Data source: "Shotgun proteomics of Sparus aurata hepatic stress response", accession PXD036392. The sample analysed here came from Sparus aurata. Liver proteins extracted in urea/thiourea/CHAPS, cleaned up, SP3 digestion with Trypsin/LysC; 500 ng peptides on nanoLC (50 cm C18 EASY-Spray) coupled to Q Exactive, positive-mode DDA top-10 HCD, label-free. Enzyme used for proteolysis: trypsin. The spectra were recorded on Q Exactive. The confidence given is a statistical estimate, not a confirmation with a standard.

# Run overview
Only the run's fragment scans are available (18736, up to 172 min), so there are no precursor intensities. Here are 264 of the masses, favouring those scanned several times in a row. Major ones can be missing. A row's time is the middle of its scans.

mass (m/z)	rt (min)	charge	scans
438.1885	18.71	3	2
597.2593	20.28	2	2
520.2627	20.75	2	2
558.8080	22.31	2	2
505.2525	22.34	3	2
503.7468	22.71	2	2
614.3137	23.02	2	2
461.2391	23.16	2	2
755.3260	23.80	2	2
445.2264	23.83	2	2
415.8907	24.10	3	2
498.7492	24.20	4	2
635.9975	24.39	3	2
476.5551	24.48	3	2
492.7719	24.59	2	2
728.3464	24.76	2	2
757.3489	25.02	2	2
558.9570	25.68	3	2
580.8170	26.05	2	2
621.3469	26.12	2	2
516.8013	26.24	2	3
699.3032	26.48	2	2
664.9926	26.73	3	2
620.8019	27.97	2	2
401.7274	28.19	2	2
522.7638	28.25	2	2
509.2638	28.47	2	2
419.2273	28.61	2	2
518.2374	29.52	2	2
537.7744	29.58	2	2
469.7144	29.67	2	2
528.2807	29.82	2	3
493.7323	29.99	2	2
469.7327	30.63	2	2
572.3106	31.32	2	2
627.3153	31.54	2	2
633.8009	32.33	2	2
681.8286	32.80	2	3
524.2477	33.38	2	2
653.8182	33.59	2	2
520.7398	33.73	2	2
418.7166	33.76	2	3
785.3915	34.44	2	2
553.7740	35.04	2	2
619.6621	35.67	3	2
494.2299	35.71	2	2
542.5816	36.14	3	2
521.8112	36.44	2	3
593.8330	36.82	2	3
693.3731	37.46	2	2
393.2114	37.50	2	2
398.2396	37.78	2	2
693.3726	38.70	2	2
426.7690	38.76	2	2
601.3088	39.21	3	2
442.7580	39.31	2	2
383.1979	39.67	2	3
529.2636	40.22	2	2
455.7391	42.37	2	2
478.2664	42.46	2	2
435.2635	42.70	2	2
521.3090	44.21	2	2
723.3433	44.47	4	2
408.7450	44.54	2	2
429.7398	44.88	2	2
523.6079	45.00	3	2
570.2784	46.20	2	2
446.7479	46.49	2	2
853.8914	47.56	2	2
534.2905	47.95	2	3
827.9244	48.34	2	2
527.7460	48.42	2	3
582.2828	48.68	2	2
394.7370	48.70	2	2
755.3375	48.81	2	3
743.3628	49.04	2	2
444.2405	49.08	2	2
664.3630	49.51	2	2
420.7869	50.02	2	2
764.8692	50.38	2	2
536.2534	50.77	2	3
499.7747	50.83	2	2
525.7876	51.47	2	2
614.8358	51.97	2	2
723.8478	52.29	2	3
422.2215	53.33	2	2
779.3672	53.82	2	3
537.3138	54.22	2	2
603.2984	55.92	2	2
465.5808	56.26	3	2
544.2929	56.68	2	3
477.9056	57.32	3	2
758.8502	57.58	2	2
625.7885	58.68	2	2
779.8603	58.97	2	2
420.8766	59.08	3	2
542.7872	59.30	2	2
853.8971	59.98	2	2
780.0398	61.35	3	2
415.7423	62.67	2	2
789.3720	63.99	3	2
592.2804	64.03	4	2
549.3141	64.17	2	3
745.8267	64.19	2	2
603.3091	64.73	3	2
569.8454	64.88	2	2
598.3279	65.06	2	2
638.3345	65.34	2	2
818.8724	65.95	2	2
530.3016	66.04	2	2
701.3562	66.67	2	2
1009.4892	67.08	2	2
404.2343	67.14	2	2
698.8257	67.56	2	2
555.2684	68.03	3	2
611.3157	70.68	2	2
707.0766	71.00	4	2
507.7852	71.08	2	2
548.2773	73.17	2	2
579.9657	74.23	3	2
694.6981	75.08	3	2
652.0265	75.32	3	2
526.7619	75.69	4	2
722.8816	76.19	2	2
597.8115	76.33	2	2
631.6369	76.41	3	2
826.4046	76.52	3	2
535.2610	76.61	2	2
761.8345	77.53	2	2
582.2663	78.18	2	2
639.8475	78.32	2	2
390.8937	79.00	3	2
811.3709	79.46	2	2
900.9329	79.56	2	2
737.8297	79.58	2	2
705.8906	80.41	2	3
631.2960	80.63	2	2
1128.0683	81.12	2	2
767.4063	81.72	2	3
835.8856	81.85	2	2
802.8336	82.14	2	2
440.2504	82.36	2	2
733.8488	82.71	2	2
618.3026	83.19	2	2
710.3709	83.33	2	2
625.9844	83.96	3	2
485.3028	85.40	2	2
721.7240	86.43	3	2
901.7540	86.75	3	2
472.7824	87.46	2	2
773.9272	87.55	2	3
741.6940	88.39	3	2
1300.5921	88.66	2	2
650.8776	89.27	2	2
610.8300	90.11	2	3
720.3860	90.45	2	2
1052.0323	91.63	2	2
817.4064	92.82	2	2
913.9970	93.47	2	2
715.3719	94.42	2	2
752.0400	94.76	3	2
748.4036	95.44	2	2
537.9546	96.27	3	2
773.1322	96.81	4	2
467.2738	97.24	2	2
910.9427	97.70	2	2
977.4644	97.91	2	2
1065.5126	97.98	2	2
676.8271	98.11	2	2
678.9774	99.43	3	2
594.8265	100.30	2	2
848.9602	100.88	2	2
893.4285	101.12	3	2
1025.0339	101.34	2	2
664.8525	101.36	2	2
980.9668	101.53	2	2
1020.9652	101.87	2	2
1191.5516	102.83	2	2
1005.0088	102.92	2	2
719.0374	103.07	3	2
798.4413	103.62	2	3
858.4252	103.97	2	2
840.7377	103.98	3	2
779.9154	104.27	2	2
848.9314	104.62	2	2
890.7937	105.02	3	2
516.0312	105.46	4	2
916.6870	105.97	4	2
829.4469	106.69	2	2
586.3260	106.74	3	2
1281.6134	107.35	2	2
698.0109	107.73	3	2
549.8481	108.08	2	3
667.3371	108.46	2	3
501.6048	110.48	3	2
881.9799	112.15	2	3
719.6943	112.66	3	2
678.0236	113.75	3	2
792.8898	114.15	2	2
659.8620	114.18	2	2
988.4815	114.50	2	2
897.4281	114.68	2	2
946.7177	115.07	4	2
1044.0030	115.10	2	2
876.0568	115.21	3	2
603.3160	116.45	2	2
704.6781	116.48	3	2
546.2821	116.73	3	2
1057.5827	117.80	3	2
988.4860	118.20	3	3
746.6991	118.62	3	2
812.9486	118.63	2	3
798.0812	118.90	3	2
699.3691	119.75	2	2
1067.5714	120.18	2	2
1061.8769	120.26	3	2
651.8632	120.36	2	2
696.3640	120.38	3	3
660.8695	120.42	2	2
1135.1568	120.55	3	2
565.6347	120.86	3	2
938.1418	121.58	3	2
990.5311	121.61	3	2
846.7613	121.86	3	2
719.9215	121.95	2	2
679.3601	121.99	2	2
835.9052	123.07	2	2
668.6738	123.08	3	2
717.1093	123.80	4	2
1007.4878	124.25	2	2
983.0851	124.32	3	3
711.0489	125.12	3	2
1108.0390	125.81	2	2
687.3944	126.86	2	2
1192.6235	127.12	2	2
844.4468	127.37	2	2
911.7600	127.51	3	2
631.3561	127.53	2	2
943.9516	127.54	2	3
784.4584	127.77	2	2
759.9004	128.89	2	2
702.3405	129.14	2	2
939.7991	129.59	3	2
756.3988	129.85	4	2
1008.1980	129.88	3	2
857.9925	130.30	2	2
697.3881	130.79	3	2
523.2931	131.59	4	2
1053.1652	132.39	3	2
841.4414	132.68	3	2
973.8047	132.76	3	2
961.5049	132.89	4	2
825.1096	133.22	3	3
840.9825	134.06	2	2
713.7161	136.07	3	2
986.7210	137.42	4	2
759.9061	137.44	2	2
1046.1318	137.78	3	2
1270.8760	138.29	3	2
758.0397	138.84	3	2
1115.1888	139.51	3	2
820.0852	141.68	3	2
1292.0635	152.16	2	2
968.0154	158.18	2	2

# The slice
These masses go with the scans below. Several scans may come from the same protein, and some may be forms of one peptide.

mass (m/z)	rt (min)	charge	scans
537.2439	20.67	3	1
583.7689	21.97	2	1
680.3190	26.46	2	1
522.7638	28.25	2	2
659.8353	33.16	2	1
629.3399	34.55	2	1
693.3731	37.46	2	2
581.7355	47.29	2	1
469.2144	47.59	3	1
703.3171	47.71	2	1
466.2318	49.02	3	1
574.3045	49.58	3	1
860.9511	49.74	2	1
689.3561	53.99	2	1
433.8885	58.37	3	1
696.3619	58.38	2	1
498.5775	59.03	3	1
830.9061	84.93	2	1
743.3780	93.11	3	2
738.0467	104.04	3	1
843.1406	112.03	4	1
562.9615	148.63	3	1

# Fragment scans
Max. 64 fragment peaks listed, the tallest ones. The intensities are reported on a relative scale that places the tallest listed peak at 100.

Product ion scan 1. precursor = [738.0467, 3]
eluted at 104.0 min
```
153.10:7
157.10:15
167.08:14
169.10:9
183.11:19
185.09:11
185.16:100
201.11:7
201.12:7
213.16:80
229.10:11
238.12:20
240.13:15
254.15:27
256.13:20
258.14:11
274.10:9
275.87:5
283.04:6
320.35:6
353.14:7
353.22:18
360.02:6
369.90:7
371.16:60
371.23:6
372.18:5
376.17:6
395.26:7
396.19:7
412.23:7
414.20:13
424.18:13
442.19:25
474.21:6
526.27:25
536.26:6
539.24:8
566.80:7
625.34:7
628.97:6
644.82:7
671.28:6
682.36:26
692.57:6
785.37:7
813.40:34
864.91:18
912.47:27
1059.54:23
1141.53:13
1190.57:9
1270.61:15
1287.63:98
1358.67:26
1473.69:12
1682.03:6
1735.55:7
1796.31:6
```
Sequences that fit:
#1 VIISAPSADAPMFVMGVNHQK (99%)
Protein: Glyceraldehyde-3-phosphate dehydrogenase (GAPDH, A0A671WIK2)
Fragment annotation:
- 185.16: a2
- 1287.63: y11
- 213.16: b2
- 371.16: PSAD internal
- 813.40: y7
- 912.47: y8
- 682.36: y6
- 1358.67: y12
- 526.27: y4
- 442.19: PSADA internal
- 1059.54: y9
- 256.13: SAP internal
- 238.12: SAP-H2O internal
- 183.11: IS-H2O internal
- 864.91: y16++
- 157.10: GV internal
- 1270.61: y11-NH3
- 167.08: PS-H2O internal
- 1473.69: y13
- 258.14: y2-NH3
- 229.10: PM internal
- 185.09: PS internal
- 169.10: AP internal
- 274.10: SAD internal
- 1190.57: y10
- 539.24: PSADAP internal
- 201.12: IS internal
- 395.26: b4-H2O
- 412.23: y3
- 625.34: y5
- 201.11: PM-CO internal
- 376.17: PMF internal

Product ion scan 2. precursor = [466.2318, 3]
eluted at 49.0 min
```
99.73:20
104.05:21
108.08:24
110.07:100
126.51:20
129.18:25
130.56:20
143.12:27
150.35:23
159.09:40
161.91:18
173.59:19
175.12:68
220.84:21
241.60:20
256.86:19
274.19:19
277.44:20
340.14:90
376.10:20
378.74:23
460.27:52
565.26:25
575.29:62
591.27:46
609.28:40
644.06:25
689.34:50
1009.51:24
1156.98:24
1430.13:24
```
Sequences that fit:
#1 MAHPATVNDWVR (99%)
Protein: trypsin (LOC115566650, A0A671WIX1)
Fragment annotation:
- 110.07: imm H
- 340.14: b3
- 175.12: y1
- 575.29: y4
- 460.27: y3
- 689.34: y5
- 591.27: b6-H2O
- 609.28: b6
- 159.09: imm W
- 104.05: imm M
- 274.19: y2

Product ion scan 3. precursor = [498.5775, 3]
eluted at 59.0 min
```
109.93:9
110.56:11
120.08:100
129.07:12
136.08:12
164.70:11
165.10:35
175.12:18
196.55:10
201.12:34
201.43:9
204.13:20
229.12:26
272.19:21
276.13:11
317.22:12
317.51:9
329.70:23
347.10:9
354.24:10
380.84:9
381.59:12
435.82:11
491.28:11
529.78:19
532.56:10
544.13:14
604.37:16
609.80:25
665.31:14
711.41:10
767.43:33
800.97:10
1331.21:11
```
Sequences that fit:
#1 FQC[Carbamidomethyl]GEVDDVLRR (90%)
Protein: Aldehyde dehydrogenase 1 family member L1 (ALDH1L1, A0A671UEE5)
Fragment annotation:
- 120.08: imm F
- 609.80: y10++
- 329.70: y5++
- 272.19: y4++
- 529.78: y9++
- 175.12: y1
- 665.31: y11-NH3++
- 276.13: b2
- 347.10: C[Carbamidomethyl]GE internal

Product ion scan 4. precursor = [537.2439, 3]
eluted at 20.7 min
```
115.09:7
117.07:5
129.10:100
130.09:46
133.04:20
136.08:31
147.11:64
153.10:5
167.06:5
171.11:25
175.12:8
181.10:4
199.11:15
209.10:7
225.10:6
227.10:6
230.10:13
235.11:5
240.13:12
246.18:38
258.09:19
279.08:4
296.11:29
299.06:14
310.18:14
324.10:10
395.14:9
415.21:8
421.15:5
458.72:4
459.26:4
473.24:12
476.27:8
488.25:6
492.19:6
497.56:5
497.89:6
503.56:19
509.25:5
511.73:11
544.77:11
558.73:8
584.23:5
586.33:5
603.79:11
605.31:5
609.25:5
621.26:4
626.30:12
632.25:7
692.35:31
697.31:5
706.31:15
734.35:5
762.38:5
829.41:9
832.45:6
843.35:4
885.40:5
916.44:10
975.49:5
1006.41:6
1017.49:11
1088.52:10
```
Sequences that fit:
#1 TPC[Carbamidomethyl]YATSHSETEVK (75%)
#2 another sequence or form (25%)
Fragment annotation:
- 129.10: y1-H2O
- 147.11: y1
- 130.09: y1-NH3
- 246.18: y2
- 692.35: y6
- 136.08: imm Y
- 296.11: C[Carbamidomethyl]Y-CO internal
- 171.11: a2
- 133.04: imm C(cam)
- 258.09: PC[Carbamidomethyl] internal
- 503.56: y13+++
- 199.11: b2
- 706.31: y12++
- 230.10: PC[Carbamidomethyl]-CO internal
- 626.30: y11++
- 1017.49: y9
- 544.77: y10++
- 1088.52: y10
- 916.44: y8
- 324.10: C[Carbamidomethyl]Y internal
- 829.41: y7
- 395.14: C[Carbamidomethyl]YA internal
- 415.21: y7++
- 476.27: y4
- 558.73: b10-H2O++
- 492.19: PC[Carbamidomethyl]YA internal
- 225.10: SH internal
- 609.25: b11-H2O++
- 421.15: PC[Carbamidomethyl]Y internal
- 509.25: y9++
- 697.31: y12-H2O++
- 235.11: YA internal
- 605.31: y5
- 181.10: b2-H2O
- 458.72: y8++

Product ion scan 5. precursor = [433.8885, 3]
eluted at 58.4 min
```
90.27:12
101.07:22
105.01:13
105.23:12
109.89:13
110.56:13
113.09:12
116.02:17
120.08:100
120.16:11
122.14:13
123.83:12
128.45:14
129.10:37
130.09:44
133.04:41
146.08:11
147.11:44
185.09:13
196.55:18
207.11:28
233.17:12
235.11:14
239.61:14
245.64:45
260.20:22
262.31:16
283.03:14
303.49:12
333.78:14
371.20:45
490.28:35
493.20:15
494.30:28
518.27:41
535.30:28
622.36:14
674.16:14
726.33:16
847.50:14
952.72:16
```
Sequences that fit:
#1 VRDFC[Carbamidomethyl]QSFLK (99%)
Protein: Endoplasmic reticulum resident protein 27 (erp27, A0A671YHN1)
Fragment annotation:
- 120.08: b2-NH3++
- 371.20: b3
- 130.09: y1-NH3
- 147.11: y1
- 133.04: imm C(cam)
- 518.27: b4
- 129.10: y1-H2O
- 490.28: a4
- 494.30: y4
- 260.20: y2
- 101.07: imm Q
- 622.36: y5

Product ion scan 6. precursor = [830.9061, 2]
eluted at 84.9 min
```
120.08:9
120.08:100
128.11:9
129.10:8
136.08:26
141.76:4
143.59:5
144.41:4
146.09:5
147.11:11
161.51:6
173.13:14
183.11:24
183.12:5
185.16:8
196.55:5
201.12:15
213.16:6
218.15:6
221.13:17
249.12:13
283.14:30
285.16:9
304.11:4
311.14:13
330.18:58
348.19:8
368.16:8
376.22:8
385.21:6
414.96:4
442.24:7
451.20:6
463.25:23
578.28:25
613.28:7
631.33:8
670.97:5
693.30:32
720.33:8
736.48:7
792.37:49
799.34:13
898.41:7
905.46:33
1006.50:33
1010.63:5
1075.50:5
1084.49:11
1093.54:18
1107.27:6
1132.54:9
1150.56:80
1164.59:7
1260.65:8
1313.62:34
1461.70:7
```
Sequences that fit:
#1 VTFYGSTLVDN[Deamidated]SSAAK (99%)
Protein: Aldehyde dehydrogenase 1 family member L1 (ALDH1L1, A0A671UEE5)
Fragment annotation:
- 120.08: imm F
- 1150.56: y12
- 330.18: b3-H2O
- 792.37: y8
- 1313.62: y13
- 905.46: y9
- 1006.50: y10
- 693.30: y7
- 283.14: FY-CO internal
- 136.08: imm Y
- 578.28: y6
- 183.11: b2-H2O
- 463.25: y5
- 1093.54: y11
- 221.13: TF-CO internal
- 201.12: b2
- 173.13: a2
- 311.14: FY internal
- 249.12: TF internal
- 147.11: y1
- 1132.54: y12-H2O
- 376.22: y4
- 185.16: LV-CO internal
- 368.16: FYG internal
- 129.10: y1-H2O
- 348.19: b3
- 218.15: y2
- 213.16: LV internal

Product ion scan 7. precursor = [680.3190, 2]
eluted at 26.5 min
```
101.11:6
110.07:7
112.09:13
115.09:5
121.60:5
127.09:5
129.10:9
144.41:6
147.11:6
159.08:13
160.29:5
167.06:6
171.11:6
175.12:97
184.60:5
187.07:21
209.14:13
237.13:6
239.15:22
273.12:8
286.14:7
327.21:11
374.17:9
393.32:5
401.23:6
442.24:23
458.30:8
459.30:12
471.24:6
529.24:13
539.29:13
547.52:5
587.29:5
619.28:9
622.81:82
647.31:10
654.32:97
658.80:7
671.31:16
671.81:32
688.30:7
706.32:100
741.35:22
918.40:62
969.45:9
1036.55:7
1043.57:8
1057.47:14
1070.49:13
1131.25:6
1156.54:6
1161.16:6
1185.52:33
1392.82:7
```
Sequences that fit:
#1 DAVRPDSPMTDR (99%)
Protein: Tetratricopeptide repeat protein 38 (TTC38, A0A671YTU2)
Fragment annotation:
- 706.32: y6
- 175.12: y1
- 654.32: b6
- 622.81: y11++
- 918.40: y8
- 1185.52: b11
- 671.81: parent-NH3++
- 442.24: b4
- 741.35: b7
- 187.07: b2
- 671.31: parent-H2O++
- 1057.47: y9-NH3
- 539.29: b5
- 112.09: imm R-NH3
- 159.08: a2
- 529.24: y9-NH3++
- 1070.49: b10
- 327.21: AVR internal
- 619.28: y5
- 374.17: y3-NH3
- 969.45: b9
- 273.12: y2-NH3
- 688.30: y6-H2O
- 286.14: b3
- 171.11: AV internal
- 1156.54: y10-NH3
- 587.29: y10++

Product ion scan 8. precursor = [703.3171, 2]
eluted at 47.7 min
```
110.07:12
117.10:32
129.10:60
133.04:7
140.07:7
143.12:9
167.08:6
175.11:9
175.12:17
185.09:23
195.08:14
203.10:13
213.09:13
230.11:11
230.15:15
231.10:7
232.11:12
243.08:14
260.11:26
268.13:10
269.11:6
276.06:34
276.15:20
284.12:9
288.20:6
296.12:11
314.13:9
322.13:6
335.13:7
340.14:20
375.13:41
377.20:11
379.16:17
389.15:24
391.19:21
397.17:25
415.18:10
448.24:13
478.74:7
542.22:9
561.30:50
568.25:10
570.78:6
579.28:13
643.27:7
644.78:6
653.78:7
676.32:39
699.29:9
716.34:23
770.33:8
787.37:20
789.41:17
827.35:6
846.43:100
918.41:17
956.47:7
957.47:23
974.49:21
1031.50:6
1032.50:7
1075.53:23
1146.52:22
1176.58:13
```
Sequences that fit:
#1 VC[Carbamidomethyl]DLMAHMATKE (99%)
Protein: Glyceraldehyde-3-phosphate dehydrogenase (GAPDH, A0A671WIK2)
Fragment annotation:
- 375.13: b3
- 260.11: b2
- 389.15: C[Carbamidomethyl]DL internal
- 716.34: y6
- 1146.52: y10
- 276.15: y2
- 787.37: y7
- 340.14: MAH internal
- 918.41: y8
- 448.24: y4
- 579.28: y5
- 110.07: imm H
- 232.11: a2
- 377.20: y3
- 653.78: y11++
- 133.04: imm C(cam)
- 1032.50: y9 M+1
- 644.78: y11-H2O++
- 827.35: b7
- 1031.50: y9
Probable co-eluting peptide: ETTTQGLDGLSER (2+), giving y1 175.12, b2 231.10, y3 391.19, y5 561.30, y6 676.32, y7 789.41, y8 846.43, y9 974.49, y10 1075.53, y11 1176.58

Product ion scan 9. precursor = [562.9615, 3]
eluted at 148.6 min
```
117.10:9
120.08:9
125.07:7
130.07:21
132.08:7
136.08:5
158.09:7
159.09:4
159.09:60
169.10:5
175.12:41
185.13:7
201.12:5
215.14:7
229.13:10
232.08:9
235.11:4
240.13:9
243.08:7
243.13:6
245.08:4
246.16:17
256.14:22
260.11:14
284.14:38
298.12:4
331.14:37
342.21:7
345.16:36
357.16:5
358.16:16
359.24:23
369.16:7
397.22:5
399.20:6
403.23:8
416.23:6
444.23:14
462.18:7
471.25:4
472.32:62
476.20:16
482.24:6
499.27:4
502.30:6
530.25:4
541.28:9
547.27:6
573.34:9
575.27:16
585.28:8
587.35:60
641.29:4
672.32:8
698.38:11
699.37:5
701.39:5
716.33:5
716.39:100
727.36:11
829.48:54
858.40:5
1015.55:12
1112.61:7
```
Sequences that fit:
#1 VC[Carbamidomethyl]ALMPWIEDILAR (99%)
Protein: trypsin (LOC115566650, A0A671WIX1)
Fragment annotation:
- 716.39: y6
- 472.32: y4
- 587.35: y5
- 159.09: imm W
- 829.48: y7
- 175.12: y1
- 284.14: PW internal
- 331.14: b3
- 345.16: C[Carbamidomethyl]AL internal
- 359.24: y3
- 256.14: PW-CO internal
- 246.16: y2
- 358.16: IED internal
- 476.20: C[Carbamidomethyl]ALM internal
- 575.27: b5
- 444.23: b4
- 260.11: b2
- 1015.55: y8
- 698.38: y6-H2O
- 229.13: y2-NH3
- 232.08: C[Carbamidomethyl]A internal
- 672.32: b6
- 342.21: y3-NH3
- 1112.61: y9
- 215.14: IE-CO internal
- 185.13: AL internal
- 158.09: y1-NH3
- 416.23: a4
- 547.27: a5
- 243.13: IE internal
- 699.37: y6-NH3
- 858.40: b7
- 397.22: PWI internal
- 245.08: ED internal
- 471.25: IEDI internal
- 641.29: PWIED internal

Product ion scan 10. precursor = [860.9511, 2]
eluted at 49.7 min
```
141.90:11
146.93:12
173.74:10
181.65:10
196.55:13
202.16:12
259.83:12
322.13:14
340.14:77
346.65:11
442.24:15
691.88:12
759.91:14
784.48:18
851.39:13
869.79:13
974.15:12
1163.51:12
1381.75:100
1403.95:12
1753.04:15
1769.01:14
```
Sequences that fit:
#1 MAHPATVNDWVRPVK (60%)
#2 another sequence or form (40%)
Protein: trypsin (LOC115566650, A0A671WIX1), if the peptide is right
Fragment annotation:
- 1381.75: y12
- 340.14: b3
- 784.48: y6
- 759.91: y13++
- 322.13: b3-H2O

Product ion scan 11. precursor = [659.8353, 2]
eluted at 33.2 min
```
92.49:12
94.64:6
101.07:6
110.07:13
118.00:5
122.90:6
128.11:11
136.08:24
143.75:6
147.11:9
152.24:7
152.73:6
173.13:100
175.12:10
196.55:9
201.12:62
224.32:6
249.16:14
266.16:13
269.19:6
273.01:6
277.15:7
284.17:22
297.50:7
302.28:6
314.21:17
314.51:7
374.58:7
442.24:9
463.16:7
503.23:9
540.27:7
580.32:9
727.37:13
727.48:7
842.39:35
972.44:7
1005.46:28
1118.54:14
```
Sequences that fit:
#1 SILYDEQSVHK (99%)
Protein: Proteasome subunit alpha type (PSMA2, A0A671WDG8)
Fragment annotation:
- 173.13: a2
- 201.12: b2
- 842.39: y7
- 1005.46: y8
- 136.08: imm Y
- 284.17: y2
- 314.21: b3
- 1118.54: y9
- 249.16: LY-CO internal
- 110.07: imm H
- 727.37: y6
- 266.16: y2-H2O
- 147.11: y1
- 503.23: y8++
- 580.32: y5-H2O
- 277.15: LY internal
- 101.07: imm Q

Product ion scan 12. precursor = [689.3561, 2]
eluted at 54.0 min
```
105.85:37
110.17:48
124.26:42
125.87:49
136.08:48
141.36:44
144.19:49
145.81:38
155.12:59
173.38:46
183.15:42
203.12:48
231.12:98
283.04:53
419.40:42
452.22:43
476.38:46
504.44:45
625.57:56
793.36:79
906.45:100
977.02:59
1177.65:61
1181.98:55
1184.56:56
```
Sequences that fit:
#1 VMLQINTSGEASK (90%)
Protein: Pyridoxal phosphate homeostasis protein (PLPBP, A0A671TTM1)
Fragment annotation:
- 906.45: y9
- 231.12: b2
- 793.36: y8
- 203.12: a2

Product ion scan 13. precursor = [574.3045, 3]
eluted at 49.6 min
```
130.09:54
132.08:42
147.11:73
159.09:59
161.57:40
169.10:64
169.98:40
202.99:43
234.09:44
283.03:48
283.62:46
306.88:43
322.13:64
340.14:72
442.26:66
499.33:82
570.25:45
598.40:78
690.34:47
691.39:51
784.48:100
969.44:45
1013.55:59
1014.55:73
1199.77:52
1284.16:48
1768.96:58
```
Compared with scan 2, the neutral mass is about 324.22 Da heavier. Shared peaks include scan 2's b3. Shifted by that mass: that scan's y1 to 499.33 (y4 here), y2 to 598.40 (y5 here), y3 to 784.48 (y6 here), y5 to 1013.55 (y8 here).
Sequences that fit:
#1 MAHPATVNDWVRPVK (90%)
Protein: trypsin (LOC115566650, A0A671WIX1)
Fragment annotation:
- 784.48: y6
- 499.33: y4
- 598.40: y5
- 147.11: y1
- 1014.55: y8 M+1
- 340.14: b3
- 322.13: b3-H2O
- 169.10: PA internal
- 1013.55: y8
- 159.09: imm W
- 130.09: y1-NH3
- 691.39: y12++
- 690.34: b7-H2O
- 161.57: b3-H2O++

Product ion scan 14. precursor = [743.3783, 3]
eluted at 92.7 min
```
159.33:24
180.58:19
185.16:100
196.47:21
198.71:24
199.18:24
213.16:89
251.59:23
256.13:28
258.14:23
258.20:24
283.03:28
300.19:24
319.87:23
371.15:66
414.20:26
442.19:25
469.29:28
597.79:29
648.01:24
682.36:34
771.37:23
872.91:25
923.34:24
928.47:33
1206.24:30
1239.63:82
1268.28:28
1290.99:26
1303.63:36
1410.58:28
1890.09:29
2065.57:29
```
Against scan 1, this peptide measures about 15.99 Da heavier. Recurring here: that scan's b2 and y6. Moved by the same mass, divided by the ion's charge: that scan's y8 to 928.47, y11 to 1303.63, y16++ to 872.91.
Sequences that fit:
#1 VIISAPSADAPMFVM[Oxidation]GVNHQK (85%)
#2 another sequence or form (15%)
Protein: Glyceraldehyde-3-phosphate dehydrogenase (GAPDH, A0A671WIK2)
Fragment annotation:
- 185.16: a2
- 213.16: b2
- 1239.63: y11-CH4SO
- 371.15: PSAD internal
- 1303.63: y11
- 682.36: y6
- 928.47: y8
- 256.13: SAP internal
- 872.91: y16++
- 442.19: PSADA internal
- 258.14: y2-NH3

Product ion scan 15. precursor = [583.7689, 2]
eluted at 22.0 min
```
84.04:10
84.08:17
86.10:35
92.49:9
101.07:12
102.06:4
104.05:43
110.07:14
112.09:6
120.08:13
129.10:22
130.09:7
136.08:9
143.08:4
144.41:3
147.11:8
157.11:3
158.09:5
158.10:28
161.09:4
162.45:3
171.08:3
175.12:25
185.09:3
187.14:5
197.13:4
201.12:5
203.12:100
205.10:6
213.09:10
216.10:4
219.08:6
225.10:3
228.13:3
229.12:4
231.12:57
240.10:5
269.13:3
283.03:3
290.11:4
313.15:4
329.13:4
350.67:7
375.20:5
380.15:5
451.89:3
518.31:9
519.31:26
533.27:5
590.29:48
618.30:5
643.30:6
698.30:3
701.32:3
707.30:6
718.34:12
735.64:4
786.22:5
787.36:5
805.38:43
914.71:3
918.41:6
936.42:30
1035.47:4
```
Sequences that fit:
#1 MVMSQGGTAER (99%)
Protein: Spermatogenesis-associated serine-rich protein 2-like (spats2, A0A671U430)
Fragment annotation:
- 203.12: a2
- 231.12: b2
- 590.29: y6
- 104.05: imm M
- 805.38: y8
- 936.42: y9
- 175.12: y1
- 101.07: imm Q
- 718.34: y7
- 84.04: imm E-H2O
- 350.67: y7-H2O++
- 219.08: MS internal
- 112.09: imm R-NH3
- 918.41: y9-H2O
- 158.09: y1-NH3
- 375.20: y3
- 533.27: y5
- 787.36: y8-H2O
- 216.10: SQ internal
- 102.06: imm E
- 701.32: y7-NH3
- 157.11: y1-H2O

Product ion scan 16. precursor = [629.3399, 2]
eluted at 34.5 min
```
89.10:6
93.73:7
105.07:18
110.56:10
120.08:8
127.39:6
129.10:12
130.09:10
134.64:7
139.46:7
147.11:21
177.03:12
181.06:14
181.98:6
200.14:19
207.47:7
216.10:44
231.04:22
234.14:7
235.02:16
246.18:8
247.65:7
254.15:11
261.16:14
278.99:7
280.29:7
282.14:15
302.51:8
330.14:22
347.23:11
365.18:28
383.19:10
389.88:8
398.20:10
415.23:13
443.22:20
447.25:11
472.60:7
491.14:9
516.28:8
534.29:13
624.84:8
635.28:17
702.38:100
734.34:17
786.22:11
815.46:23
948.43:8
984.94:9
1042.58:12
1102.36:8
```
Sequences that fit:
#1 SQNIIPASTGAAK (90%)
Protein: Glyceraldehyde-3-phosphate dehydrogenase (GAPDH, A0A671WIK2)
Fragment annotation:
- 702.38: y8
- 216.10: b2
- 815.46: y9
- 330.14: b3
- 147.11: y1
- 443.22: b4
- 200.14: y2-H2O
- 415.23: a4
- 534.29: y6
- 1042.58: y11
- 129.10: y1-H2O
- 447.25: y5
- 130.09: y1-NH3
- 516.28: y6-H2O

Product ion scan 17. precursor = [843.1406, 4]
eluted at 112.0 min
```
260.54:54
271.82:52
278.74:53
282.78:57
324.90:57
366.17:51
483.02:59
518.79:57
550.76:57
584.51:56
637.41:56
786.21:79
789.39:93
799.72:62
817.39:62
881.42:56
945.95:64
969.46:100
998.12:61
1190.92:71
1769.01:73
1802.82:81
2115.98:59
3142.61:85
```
Sequences that fit: no confident match

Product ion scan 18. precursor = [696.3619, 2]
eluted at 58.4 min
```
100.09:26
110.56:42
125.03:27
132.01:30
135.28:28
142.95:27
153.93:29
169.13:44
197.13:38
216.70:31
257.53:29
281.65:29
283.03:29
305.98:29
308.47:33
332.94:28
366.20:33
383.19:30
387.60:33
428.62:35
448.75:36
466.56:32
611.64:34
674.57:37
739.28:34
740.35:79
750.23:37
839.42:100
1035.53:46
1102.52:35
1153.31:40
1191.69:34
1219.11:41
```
Sequences that fit:
#1 ADLGPVVTSQYGGK (60%)
#2 another sequence or form (40%)
Protein: Acylamino-acid-releasing enzyme (apeh, A0A671UZN5), if the peptide is right
Fragment annotation:
- 839.42: y8
- 740.35: y7
- 1035.53: y10

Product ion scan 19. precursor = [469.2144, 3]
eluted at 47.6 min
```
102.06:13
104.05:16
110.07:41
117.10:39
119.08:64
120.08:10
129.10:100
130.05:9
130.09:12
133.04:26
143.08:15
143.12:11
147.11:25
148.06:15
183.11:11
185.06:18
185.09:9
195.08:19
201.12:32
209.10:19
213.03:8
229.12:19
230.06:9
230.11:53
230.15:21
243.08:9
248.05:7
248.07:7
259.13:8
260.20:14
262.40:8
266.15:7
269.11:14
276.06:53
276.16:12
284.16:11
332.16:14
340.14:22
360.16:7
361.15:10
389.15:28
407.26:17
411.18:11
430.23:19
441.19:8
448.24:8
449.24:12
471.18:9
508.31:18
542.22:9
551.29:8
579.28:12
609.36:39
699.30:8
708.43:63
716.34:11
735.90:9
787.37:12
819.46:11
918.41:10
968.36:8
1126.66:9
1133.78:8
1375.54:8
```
Same neutral mass as scan 8, in a different charge state and at about the same time. Shared peaks include scan 8's y2, y4, y5, y6, y7 and y8.
Sequences that fit:
#1 VC[Carbamidomethyl]DLMAHMATKE (90%)
Protein: Glyceraldehyde-3-phosphate dehydrogenase (GAPDH, A0A671WIK2)
Fragment annotation:
- 110.07: imm H
- 133.04: imm C(cam)
- 430.23: y4-H2O
- 104.05: imm M
- 148.06: y1
- 102.06: imm E
- 579.28: y5
- 787.37: y7
- 276.16: y2
- 716.34: y6
- 918.41: y8
- 130.05: y1-H2O
- 259.13: y2-NH3
- 448.24: y4

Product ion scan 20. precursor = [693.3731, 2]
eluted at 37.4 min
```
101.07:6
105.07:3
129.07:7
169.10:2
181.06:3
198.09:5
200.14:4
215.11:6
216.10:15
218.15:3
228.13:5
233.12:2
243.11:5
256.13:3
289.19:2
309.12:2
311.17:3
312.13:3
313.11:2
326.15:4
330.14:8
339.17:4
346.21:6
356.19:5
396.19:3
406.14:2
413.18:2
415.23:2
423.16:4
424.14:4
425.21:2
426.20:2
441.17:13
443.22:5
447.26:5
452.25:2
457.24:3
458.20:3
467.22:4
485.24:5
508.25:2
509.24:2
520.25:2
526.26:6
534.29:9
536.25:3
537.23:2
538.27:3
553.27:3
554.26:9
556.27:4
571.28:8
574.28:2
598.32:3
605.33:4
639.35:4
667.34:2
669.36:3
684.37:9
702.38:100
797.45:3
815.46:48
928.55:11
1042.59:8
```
Compared with scan 16, the neutral mass is about 128.07 Da heavier. The peaks in common include scan 16's y5, y6, y8, y9 and y11. Moved by the same mass: that scan's b3 to 458.20 (b5 here), b4 to 571.28 (b6 here).
Sequences that fit:
#1 GASQNIIPASTGAAK (99%)
Protein: Glyceraldehyde-3-phosphate dehydrogenase (GAPDH, A0A671WIK2)
Fragment annotation:
- 702.38: y8
- 815.46: y9
- 216.10: b3
- 441.17: b5-NH3
- 928.55: y10
- 534.29: y6
- 554.26: b6-NH3
- 684.37: b7
- 330.14: SQN internal
- 571.28: b6
- 1042.59: y11
- 129.07: b2
- 101.07: a2
- 215.11: QN-CO internal
- 346.21: y4
- 228.13: NI internal
- 443.22: SQNI internal
- 243.11: QN internal
- 198.09: b3-H2O
- 485.24: PASTGA internal
- 356.19: QNI internal
- 447.26: y5
- 200.14: y2-H2O
- 326.15: b4-H2O
- 605.33: y7
- 797.45: y9-H2O
- 458.20: b5
- 553.27: b6-H2O
- 256.13: PAS internal
- 218.15: y2
- 312.13: SQN-H2O internal
- 667.34: b7-NH3
- 169.10: PA internal
- 289.19: y3

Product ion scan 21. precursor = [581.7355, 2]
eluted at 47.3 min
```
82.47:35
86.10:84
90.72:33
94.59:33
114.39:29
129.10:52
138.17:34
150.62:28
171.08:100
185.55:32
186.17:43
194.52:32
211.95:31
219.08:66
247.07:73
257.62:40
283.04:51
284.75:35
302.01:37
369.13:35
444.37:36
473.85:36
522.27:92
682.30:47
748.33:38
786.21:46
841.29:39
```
Sequences that fit:
#1 DMAYC[Carbamidomethyl]PYSR (90%)
Protein: Cytidine deaminase (zgc:103586, A0A671UIU3)
Fragment annotation:
- 522.27: y4
- 247.07: b2
- 219.08: a2
- 682.30: y5

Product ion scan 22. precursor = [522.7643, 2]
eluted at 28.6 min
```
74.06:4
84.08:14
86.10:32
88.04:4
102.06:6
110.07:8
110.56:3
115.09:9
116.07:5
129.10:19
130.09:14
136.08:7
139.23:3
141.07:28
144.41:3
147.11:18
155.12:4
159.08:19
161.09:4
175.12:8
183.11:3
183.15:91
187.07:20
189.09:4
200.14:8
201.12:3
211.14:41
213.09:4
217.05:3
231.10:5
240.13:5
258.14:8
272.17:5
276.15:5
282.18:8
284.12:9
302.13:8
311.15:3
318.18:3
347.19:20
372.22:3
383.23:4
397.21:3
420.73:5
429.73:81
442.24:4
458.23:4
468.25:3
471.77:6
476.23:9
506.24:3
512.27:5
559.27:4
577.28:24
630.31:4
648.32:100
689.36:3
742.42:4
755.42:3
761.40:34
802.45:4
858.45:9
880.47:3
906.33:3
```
Sequences that fit:
#1 ADPLATEAEK (99%)
Protein: Aldehyde dehydrogenase 1 family member L1 (ALDH1L1, A0A671UEE5)
Fragment annotation:
- 648.32: y6
- 183.15: PL-CO internal
- 429.73: y8++
- 211.14: PL internal
- 761.40: y7
- 86.10: imm L/I
- 577.28: y5
- 347.19: y3
- 187.07: b2
- 159.08: a2
- 129.10: y1-H2O
- 147.11: y1
- 130.09: y1-NH3
- 84.08: imm K-NH3
- 284.12: b3
- 858.45: y8
- 476.23: y4
- 282.18: PLA internal
- 302.13: ATE internal
- 258.14: y2-H2O
- 102.06: imm E
- 420.73: y8-H2O++
- 512.27: PLATE internal
- 231.10: TE internal
- 276.15: y2
- 88.04: imm D
- 74.06: imm T
- 630.31: y6-H2O
- 213.09: DP internal
- 383.23: PLAT internal
- 458.23: y4-H2O
- 559.27: y5-H2O
- 397.21: b4
- 468.25: b5

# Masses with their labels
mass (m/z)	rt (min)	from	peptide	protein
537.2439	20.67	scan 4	TPC[Carbamidomethyl]YATSHSETEVK (uncertain)	-
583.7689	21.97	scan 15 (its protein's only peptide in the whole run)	MVMSQGGTAER	spats2 (rests on one peptide)
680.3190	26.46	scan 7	DAVRPDSPMTDR	TTC38
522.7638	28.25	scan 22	ADPLATEAEK	ALDH1L1
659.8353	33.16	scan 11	SILYDEQSVHK	PSMA2
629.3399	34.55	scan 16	SQNIIPASTGAAK	GAPDH
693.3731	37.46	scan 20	GASQNIIPASTGAAK	GAPDH
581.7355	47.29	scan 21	DMAYC[Carbamidomethyl]PYSR	Cytidine deaminase (A0A671UIU3)
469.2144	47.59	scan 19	VC[Carbamidomethyl]DLMAHMATKE	GAPDH
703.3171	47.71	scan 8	VC[Carbamidomethyl]DLMAHMATKE	GAPDH
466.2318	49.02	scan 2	MAHPATVNDWVR	trypsin (A0A671WIX1)
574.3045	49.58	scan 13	MAHPATVNDWVRPVK	trypsin (A0A671WIX1)
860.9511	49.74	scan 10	MAHPATVNDWVRPVK (uncertain)	trypsin (A0A671WIX1), if the peptide is right
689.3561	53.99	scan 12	VMLQINTSGEASK	PLPBP
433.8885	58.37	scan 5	VRDFC[Carbamidomethyl]QSFLK	erp27
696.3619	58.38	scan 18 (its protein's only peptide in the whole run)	ADLGPVVTSQYGGK (uncertain)	apeh, if the peptide is right (rests on one peptide)
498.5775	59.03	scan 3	FQC[Carbamidomethyl]GEVDDVLRR	ALDH1L1
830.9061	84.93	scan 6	VTFYGSTLVDN[Deamidated]SSAAK	ALDH1L1
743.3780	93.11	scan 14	VIISAPSADAPMFVM[Oxidation]GVNHQK	GAPDH
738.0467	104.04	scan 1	VIISAPSADAPMFVMGVNHQK	GAPDH
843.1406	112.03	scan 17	no label	-
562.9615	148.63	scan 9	VC[Carbamidomethyl]ALMPWIEDILAR	trypsin (A0A671WIX1)

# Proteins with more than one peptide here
- Scans 1, 8, 14, 16, 19 and 20: 4 peptides of Glyceraldehyde-3-phosphate dehydrogenase (GAPDH, A0A671WIK2). These scans cover residues 117-137, 199-213 and 322-333 of its 333 residues.
- Scans 2, 9 and 13: 3 peptides of trypsin (LOC115566650, A0A671WIX1). These scans cover residues 113-127 and 232-245 of its 247 residues. Scan 10 may belong here too.
- Scans 3, 6 and 22: 3 peptides of Aldehyde dehydrogenase 1 family member L1 (ALDH1L1, A0A671UEE5). These scans cover residues 59-68, 262-277 and 863-874 of its 950 residues.